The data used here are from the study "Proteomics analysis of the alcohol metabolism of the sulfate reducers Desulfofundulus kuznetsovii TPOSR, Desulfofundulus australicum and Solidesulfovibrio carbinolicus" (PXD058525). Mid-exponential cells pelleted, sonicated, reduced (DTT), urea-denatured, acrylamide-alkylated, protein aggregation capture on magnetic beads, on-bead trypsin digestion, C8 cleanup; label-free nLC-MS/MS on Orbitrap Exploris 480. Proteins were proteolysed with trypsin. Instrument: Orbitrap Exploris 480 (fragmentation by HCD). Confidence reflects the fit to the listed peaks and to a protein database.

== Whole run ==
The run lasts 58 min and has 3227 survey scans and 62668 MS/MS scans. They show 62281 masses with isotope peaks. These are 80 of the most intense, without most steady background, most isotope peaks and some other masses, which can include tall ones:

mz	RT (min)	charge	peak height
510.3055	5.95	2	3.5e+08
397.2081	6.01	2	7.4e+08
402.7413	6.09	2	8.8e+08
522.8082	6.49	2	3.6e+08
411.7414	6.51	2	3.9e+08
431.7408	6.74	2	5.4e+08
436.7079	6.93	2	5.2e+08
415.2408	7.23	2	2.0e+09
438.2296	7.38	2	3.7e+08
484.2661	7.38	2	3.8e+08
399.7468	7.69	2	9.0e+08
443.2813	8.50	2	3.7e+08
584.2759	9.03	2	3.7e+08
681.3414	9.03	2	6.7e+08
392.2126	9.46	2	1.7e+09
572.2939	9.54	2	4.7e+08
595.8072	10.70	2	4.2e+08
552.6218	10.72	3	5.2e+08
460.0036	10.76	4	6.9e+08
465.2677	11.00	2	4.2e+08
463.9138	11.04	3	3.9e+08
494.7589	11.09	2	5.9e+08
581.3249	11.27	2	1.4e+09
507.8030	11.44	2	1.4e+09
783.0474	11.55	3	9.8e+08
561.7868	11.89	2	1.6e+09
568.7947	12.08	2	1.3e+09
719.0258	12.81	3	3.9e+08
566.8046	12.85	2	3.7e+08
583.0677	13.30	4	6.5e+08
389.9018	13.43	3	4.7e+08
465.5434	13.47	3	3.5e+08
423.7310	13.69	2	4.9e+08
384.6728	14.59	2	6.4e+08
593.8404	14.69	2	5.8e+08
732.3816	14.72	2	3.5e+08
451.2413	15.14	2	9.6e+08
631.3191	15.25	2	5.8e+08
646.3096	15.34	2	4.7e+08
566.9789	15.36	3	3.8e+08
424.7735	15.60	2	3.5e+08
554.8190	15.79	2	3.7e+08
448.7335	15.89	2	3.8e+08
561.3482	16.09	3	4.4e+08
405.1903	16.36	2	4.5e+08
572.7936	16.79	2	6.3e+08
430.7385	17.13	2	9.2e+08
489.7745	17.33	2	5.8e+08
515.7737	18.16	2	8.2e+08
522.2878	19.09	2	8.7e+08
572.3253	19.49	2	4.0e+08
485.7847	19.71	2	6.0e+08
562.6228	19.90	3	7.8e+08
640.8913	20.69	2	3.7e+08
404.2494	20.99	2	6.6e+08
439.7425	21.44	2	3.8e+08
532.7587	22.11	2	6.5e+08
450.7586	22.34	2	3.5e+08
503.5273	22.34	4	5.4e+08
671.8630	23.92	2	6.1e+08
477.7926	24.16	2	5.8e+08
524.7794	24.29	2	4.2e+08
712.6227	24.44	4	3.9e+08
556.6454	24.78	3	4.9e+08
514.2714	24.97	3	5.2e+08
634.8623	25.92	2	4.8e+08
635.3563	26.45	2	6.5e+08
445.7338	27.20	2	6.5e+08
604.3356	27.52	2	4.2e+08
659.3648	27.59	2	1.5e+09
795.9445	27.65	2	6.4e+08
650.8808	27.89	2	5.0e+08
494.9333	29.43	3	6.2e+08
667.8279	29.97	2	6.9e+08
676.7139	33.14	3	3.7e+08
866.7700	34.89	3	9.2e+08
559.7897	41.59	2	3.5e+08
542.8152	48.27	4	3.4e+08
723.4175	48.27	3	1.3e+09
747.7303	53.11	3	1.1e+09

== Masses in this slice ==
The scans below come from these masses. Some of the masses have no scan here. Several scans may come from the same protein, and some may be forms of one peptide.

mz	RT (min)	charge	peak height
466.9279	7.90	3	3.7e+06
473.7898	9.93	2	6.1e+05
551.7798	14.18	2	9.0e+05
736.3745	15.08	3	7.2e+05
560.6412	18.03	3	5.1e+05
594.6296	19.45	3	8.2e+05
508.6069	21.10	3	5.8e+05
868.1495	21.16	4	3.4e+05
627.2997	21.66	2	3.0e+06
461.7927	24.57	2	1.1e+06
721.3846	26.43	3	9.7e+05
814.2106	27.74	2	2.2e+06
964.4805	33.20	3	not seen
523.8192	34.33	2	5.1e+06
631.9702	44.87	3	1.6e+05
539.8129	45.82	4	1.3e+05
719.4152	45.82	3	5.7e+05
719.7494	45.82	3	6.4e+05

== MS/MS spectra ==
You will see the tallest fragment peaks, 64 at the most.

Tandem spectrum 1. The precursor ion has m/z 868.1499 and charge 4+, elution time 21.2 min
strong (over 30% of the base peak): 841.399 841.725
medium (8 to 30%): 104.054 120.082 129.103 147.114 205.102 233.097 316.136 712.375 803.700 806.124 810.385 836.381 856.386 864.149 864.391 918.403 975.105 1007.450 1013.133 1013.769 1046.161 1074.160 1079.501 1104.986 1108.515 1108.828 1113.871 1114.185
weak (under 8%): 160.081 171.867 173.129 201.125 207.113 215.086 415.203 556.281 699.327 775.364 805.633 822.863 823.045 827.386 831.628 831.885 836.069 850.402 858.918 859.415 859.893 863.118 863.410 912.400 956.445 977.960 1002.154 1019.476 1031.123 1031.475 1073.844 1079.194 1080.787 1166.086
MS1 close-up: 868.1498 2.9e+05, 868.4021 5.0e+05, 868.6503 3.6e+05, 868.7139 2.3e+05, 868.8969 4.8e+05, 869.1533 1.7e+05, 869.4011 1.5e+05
Identified fragments: none
Peptide: no confident match

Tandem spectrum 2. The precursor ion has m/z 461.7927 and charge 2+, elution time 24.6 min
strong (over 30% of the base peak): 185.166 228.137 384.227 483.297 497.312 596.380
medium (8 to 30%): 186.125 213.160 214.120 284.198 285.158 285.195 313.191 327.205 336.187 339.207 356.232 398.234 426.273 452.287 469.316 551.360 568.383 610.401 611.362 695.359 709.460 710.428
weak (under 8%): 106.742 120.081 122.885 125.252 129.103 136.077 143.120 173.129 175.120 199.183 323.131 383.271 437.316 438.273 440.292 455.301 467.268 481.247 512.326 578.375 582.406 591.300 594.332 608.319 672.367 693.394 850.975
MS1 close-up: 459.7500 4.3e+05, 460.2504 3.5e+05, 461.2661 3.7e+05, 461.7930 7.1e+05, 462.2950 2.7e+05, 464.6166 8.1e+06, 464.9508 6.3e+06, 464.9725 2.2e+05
Identified fragments: none
Peptide: unidentified

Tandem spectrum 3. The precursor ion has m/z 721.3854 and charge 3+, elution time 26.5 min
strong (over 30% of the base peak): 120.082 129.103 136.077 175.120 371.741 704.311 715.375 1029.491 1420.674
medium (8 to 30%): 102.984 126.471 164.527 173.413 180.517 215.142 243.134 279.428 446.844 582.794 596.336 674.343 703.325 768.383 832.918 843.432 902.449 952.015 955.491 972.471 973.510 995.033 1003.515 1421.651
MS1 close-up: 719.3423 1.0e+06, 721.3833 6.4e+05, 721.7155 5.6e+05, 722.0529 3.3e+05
Identified fragments:
Y immonium	136.077
y1	175.120
a2	215.142
b2	243.134
y7++	371.741
parent-H2O+++	715.375
y14++	768.383
y15++	832.918
b7	843.432
y16-NH3++	902.449
b8	972.471
b9	1029.491
b12	1420.674
Peptide: EIVRESEEGLYDAAVLGRR
P(correct): 0.90
Next best: n/a
From: Universal stress protein UspA (C3Y92_00975, A0A4P6HHC7, Solidesulfovibrio carbinolicus)

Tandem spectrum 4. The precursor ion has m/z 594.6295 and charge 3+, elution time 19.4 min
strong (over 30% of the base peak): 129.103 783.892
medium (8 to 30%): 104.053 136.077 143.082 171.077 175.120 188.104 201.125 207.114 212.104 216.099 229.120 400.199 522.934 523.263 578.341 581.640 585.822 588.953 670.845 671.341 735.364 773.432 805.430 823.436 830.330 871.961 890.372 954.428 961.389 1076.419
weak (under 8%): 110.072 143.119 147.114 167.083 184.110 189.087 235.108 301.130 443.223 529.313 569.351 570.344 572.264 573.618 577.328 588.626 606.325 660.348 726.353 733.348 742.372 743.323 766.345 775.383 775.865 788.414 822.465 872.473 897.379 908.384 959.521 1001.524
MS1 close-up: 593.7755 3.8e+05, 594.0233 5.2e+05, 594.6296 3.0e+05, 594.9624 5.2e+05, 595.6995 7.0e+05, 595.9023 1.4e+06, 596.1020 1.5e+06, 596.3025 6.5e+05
Identified fragments:
M immonium	104.053
H immonium	110.072
y1	175.120
a2	188.104
b2	216.099
y3	443.223
y13+++	522.934
y4	572.264
parent-H2O+++	588.626
parent-NH3+++	588.953
y10++	606.325
y11++	670.845
y5	671.341
y12-H2O++	726.353
y12++	735.364
y6	742.372
y13-NH3++	775.383
y13++	783.892
Peptide: NTPEEIREAAVEMHR
P(correct): 0.99
Next best: n/a
From: TIGR04372 family glycosyltransferase (C3Y92_20440, A0A4P6HQP8, Solidesulfovibrio carbinolicus)

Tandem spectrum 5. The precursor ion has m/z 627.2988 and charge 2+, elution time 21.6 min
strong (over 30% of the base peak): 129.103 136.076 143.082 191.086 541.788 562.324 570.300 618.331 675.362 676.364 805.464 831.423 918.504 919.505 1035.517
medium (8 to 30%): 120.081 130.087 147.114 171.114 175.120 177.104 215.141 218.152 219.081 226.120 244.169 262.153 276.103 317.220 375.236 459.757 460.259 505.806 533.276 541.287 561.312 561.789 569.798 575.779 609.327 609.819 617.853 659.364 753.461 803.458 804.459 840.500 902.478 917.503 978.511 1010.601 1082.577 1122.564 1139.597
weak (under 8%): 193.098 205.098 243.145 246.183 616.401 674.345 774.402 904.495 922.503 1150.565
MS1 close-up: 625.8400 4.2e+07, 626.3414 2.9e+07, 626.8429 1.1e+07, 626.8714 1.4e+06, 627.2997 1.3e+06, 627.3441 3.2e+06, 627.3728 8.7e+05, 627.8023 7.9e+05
Identified fragments:
F immonium	120.081
y1-H2O	129.103
y1-NH3	130.087
y1	147.114
a2	191.086
b2	219.081
y2	246.183
b3	276.103
y3	317.220
y7	774.402
y8	831.423
y10	1035.517
Peptide: SMGFGDDQVAVK
P(correct): 0.99
Next best: n/a
From: Universal stress protein UspA (C3Y92_00975, A0A4P6HHC7, Solidesulfovibrio carbinolicus)
Further peaks fit a co-eluting peptide: LGYNKNWLSR, 2+, precursor 625.84. Ions: b2 171.114, y1 175.120, y2 262.153, y3 375.236, y5 675.362, y6 803.458, y7 917.503

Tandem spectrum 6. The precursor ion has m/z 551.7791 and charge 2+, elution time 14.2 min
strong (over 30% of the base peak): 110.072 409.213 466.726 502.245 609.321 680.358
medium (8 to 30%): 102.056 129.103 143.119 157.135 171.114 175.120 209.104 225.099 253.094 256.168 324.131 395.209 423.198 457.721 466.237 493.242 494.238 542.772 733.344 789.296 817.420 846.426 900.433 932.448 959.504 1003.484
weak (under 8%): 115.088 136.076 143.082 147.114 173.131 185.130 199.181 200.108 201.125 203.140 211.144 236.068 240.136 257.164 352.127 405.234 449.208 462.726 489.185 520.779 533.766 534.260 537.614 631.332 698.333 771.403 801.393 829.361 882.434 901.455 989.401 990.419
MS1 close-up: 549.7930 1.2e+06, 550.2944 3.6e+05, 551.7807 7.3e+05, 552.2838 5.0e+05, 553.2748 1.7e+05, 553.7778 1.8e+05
Identified fragments:
H immonium	110.072
a2	143.119
b2	171.114
y1	175.120
internal HA	209.104
internal DH-CO	225.099
internal DH	253.094
y2-NH3	257.164
internal ADH	324.131
a4	395.209
y3	405.234
y7++	409.213
b4	423.198
y8-H2O++	457.721
y8++	466.726
y9-H2O++	493.242
b5	494.238
y9++	502.245
parent-H2O++	542.772
y5	609.321
y6	680.358
b7	698.333
y7	817.420
y8	932.448
y9	1003.484
Peptide: VADHAGFMVR
P(correct): 0.99
Next best: n/a
From: Universal stress protein UspA (C3Y92_00975, A0A4P6HHC7, Solidesulfovibrio carbinolicus)
Further peaks fit a co-eluting peptide: AALLEEQAEK, 2+, precursor 551.30. Ions: b2 143.082, y1 147.114, b3 256.168, y6 733.344, y7 846.426, y8 959.504

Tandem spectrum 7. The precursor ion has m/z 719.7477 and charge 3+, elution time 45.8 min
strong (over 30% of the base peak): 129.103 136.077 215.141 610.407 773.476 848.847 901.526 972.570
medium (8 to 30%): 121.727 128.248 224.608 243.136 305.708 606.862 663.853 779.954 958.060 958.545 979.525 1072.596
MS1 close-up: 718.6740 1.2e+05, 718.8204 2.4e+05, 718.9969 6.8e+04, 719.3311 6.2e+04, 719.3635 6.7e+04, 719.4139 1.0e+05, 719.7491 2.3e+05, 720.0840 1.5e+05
Identified fragments:
Y immonium	136.077
a2	215.141
b2	243.136
y5++	305.708
y5	610.407
y6	773.476
y7	901.526
y8	972.570
Peptide: LELDKLMDLLAQYPLKPR via the M+1 peak
P(correct): 0.90
Next best: n/a
From: Probable dual-specificity RNA methyltransferase RlmN (rlmN, A0A4V0YQC0, Solidesulfovibrio carbinolicus)

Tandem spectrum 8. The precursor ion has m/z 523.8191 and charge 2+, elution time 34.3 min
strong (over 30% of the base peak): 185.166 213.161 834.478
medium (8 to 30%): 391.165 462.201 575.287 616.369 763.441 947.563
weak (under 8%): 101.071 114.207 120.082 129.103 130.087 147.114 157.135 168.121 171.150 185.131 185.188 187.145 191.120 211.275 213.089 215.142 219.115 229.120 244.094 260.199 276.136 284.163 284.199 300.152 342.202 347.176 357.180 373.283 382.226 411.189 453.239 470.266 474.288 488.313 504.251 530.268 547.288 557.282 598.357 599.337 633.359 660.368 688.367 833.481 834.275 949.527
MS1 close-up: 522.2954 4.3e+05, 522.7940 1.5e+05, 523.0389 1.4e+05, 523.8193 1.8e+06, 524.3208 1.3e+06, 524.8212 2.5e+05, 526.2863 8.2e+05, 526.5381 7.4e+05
Identified fragments:
Q immonium	101.071
F immonium	120.082
y1-H2O	129.103
y1-NH3	130.087
y1	147.114
internal LA-CO	157.135
internal LA	185.131
a2	185.166
internal AF-CO	191.120
b2	213.161
internal AF	219.115
internal DI	229.120
internal QD	244.094
y2	260.199
internal FQ	276.136
b3	284.199
internal DIL	342.202
internal AFQ	347.176
internal QDI	357.180
y3	373.283
y6++	382.226
internal FQD	391.165
internal AFQD	462.201
internal QDIL	470.266
y8++	474.288
y4	488.313
internal FQDI	504.251
y5-H2O	598.357
y5-NH3	599.337
y5	616.369
y6	763.441
y7	834.478
y8	947.563
Peptide: VLAFQDILK
P(correct): 0.99
Next best: n/a
From: Probable dual-specificity RNA methyltransferase RlmN (rlmN, A0A4V0YQC0, Solidesulfovibrio carbinolicus)

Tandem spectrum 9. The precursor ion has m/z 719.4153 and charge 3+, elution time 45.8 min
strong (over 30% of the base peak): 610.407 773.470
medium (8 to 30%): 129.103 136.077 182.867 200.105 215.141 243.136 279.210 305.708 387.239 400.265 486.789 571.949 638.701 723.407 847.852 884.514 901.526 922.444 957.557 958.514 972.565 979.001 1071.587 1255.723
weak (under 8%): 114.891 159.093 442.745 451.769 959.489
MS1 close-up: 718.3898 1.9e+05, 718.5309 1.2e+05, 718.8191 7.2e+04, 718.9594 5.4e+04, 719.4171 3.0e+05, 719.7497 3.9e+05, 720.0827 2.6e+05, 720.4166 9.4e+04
Identified fragments:
Y immonium	136.077
internal AQ	200.105
a2	215.141
b2	243.136
y5++	305.708
y6++	387.239
y3	400.265
y8++	486.789
y5	610.407
y16+++	638.701
y6	773.470
y7-NH3	884.514
y7	901.526
y16++	957.557
b8	958.514
y8	972.565
b9	1071.587
b11	1255.723
Peptide: LELDKLMDLLAQYPLKPR
P(correct): 0.90
Next best: n/a
From: Probable dual-specificity RNA methyltransferase RlmN (rlmN, A0A4V0YQC0, Solidesulfovibrio carbinolicus)

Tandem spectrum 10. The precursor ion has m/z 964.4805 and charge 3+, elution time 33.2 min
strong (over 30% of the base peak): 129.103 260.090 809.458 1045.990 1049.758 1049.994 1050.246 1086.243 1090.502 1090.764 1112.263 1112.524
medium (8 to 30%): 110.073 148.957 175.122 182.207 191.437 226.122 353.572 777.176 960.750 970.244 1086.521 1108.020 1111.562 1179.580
Identified fragments: none
Peptide: unassigned

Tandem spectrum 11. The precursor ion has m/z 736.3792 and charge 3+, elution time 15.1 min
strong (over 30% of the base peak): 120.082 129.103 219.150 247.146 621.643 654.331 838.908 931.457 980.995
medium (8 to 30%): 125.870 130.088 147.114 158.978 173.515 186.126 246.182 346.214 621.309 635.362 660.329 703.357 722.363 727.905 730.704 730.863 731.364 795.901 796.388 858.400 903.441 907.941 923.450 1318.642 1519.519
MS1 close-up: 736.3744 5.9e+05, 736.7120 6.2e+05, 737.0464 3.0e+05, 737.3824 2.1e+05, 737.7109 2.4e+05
Identified fragments:
F immonium	120.082
y1-H2O	129.103
y1-NH3	130.088
y1	147.114
internal GK	186.126
a2	219.150
y2	246.182
b2	247.146
b3	346.214
y17+++	621.309
y17+++ isotope	621.643
y18+++	654.331
y19+++	703.357
parent-NH3+++	730.704
y13++	730.863
y15++	838.908
b17++	907.941
y17++	931.457
y18++	980.995
y11	1318.642
Peptide: VFVGKSEAAPGEERDQNFVK
P(correct): 0.90
Next best: n/a
From: NfeD family protein (C3Y92_19240, A0A4P6HR06, Solidesulfovibrio carbinolicus)

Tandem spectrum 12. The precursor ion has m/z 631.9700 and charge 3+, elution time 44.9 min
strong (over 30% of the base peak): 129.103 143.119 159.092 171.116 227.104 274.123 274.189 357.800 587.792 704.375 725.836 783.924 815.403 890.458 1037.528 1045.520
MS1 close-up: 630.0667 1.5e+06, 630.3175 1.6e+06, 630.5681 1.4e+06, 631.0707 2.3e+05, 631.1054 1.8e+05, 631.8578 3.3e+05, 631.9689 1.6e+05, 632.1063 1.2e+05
Identified fragments:
a2	143.119
W immonium	159.092
b2	171.116
y12++	725.836
y7	815.403
y9	1045.520
Peptide: GLSWFEEMVTDSISHR
P(correct): 0.90
Next best: n/a
From: Universal stress protein UspA (C3Y92_00975, A0A4P6HHC7, Solidesulfovibrio carbinolicus)

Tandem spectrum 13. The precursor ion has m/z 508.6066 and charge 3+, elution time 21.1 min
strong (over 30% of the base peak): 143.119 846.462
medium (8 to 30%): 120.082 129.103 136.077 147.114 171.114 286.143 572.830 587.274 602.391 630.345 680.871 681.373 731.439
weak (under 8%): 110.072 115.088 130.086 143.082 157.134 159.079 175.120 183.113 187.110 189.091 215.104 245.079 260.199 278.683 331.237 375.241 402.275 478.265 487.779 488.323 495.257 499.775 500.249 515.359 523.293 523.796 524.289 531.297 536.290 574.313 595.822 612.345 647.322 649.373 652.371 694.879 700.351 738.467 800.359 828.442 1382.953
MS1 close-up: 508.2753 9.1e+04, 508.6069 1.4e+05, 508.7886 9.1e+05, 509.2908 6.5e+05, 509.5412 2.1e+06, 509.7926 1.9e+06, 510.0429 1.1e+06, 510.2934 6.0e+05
Identified fragments:
H immonium	110.072
Y immonium	136.077
y1	175.120
y3	375.241
y4	488.323
y9++	531.297
y10++	595.822
y11++	652.371
y12++	680.871
y12++ isotope	681.373
y6	738.467
Peptide: YGLEGHELHLVTR
P(correct): 0.90
Next best: n/a
From: TIGR04372 family glycosyltransferase (C3Y92_20440, A0A4P6HQP8, Solidesulfovibrio carbinolicus)
Further peaks fit a co-eluting peptide: AVDESLAALK, 2+, precursor 508.79. Ions: y1 147.114, b2 171.114, y2 260.199, b3 286.143, y3 331.237, y4 402.275, y5 515.359, y6 602.391, y7 731.439, y8 846.462

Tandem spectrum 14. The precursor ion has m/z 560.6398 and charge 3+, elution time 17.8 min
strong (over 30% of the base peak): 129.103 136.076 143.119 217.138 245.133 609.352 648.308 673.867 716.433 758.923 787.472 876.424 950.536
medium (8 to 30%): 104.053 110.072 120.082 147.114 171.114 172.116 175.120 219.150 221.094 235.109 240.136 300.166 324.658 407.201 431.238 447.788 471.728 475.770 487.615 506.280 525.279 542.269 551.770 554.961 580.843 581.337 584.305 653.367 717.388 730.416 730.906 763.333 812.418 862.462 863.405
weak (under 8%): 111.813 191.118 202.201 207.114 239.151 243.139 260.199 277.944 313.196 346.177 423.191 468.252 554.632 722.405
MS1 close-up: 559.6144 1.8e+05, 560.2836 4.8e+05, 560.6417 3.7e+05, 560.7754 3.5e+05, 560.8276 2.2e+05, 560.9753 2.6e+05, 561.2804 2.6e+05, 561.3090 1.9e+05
Compared with scan 13, the neutral mass is about 156.10 Da heavier. Shared peaks include that scan's y1. Moved by the same mass, divided by the ion's charge: scan 13's y9++ to 609.352 (y10++ here), y10++ to 673.867 (y11++ here), y11++ to 730.416 (y12++ here), y12++ to 758.923 (y13++ here).
Identified fragments:
H immonium	110.072
Y immonium	136.076
y1	175.120
b2	221.094
y7++	447.788
parent-H2O+++	554.632
parent-NH3+++	554.961
y9++	580.843
y10++	609.352
y11++	673.867
y12++	730.416
y13++	758.923
Peptide: YGLEGHELHLVTRR
P(correct): 0.95
Next best: n/a
From: TIGR04372 family glycosyltransferase (C3Y92_20440, A0A4P6HQP8, Solidesulfovibrio carbinolicus)

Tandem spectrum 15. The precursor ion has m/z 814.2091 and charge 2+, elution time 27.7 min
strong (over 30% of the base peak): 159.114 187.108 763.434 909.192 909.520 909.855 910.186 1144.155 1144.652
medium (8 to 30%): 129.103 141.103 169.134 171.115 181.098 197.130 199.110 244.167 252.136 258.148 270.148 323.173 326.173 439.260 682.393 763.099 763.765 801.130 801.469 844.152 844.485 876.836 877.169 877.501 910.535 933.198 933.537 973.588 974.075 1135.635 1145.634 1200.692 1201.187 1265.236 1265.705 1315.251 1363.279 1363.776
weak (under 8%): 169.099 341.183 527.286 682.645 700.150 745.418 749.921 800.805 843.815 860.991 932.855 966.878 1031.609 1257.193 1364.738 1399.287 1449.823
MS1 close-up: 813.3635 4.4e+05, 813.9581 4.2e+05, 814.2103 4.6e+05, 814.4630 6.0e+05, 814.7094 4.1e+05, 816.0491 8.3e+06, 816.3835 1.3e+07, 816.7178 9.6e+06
Identified fragments: none
Peptide: unknown

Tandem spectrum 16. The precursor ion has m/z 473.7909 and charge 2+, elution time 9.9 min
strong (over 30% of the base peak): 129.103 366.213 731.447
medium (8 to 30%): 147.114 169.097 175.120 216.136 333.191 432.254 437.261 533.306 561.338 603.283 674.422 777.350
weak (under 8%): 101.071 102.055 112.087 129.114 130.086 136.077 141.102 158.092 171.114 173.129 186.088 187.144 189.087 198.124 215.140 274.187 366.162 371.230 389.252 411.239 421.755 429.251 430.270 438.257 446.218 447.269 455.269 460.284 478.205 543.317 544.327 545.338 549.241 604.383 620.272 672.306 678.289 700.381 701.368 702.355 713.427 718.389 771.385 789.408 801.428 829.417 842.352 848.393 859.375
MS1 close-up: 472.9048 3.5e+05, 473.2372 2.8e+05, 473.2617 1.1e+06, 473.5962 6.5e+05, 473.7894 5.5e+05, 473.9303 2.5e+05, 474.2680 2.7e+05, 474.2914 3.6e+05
Identified fragments:
R-NH3 immonium	112.087
R immonium	129.114
y1-NH3	158.092
y1	175.120
b2-H2O	198.124
b2	216.136
y3	389.252
y8-NH3++	421.755
y8++	430.270
y4	460.284
y5	561.338
y6	674.422
y7-H2O	713.427
y7	731.447
Peptide: SKGLTATLR
P(correct): 0.99
Next best: n/a
From: Probable dual-specificity RNA methyltransferase RlmN (rlmN, A0A4V0YQC0, Solidesulfovibrio carbinolicus)

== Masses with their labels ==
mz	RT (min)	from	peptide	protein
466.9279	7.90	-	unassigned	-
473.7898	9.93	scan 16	SKGLTATLR	rlmN
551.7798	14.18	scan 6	VADHAGFMVR	Universal stress protein UspA (A0A4P6HHC7)
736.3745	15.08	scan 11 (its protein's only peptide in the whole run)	VFVGKSEAAPGEERDQNFVK	NfeD family protein (A0A4P6HR06) (rests on one peptide)
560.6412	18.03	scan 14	YGLEGHELHLVTRR	TIGR04372 family glycosyltransferase (A0A4P6HQP8)
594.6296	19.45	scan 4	NTPEEIREAAVEMHR	TIGR04372 family glycosyltransferase (A0A4P6HQP8)
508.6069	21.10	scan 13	YGLEGHELHLVTR	TIGR04372 family glycosyltransferase (A0A4P6HQP8)
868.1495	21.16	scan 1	unassigned	-
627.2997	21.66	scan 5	SMGFGDDQVAVK	Universal stress protein UspA (A0A4P6HHC7)
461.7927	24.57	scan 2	unassigned	-
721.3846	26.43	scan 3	EIVRESEEGLYDAAVLGRR	Universal stress protein UspA (A0A4P6HHC7)
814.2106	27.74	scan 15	unassigned	-
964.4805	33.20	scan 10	unassigned	-
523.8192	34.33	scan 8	VLAFQDILK	rlmN
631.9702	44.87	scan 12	GLSWFEEMVTDSISHR	Universal stress protein UspA (A0A4P6HHC7)
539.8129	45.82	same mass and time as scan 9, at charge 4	LELDKLMDLLAQYPLKPR	rlmN
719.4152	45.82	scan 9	LELDKLMDLLAQYPLKPR	rlmN
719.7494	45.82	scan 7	LELDKLMDLLAQYPLKPR via the M+1 peak	rlmN

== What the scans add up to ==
- Scans 3, 5, 6 and 12: 4 peptides of Universal stress protein UspA (C3Y92_00975, A0A4P6HHC7, Solidesulfovibrio carbinolicus). These scans cover residues 84-95, 106-140 and 176-185 of its 289 residues.
- Scans 4, 13 and 14: 3 peptides of TIGR04372 family glycosyltransferase (C3Y92_20440, A0A4P6HQP8, Solidesulfovibrio carbinolicus). These scans cover residues 226-239 and 453-467 of its 526 residues.
- Scans 7, 8, 9 and 16: 3 peptides of Probable dual-specificity RNA methyltransferase RlmN (rlmN, A0A4V0YQC0, Solidesulfovibrio carbinolicus). These scans cover residues 235-252 and 307-324 of its 351 residues.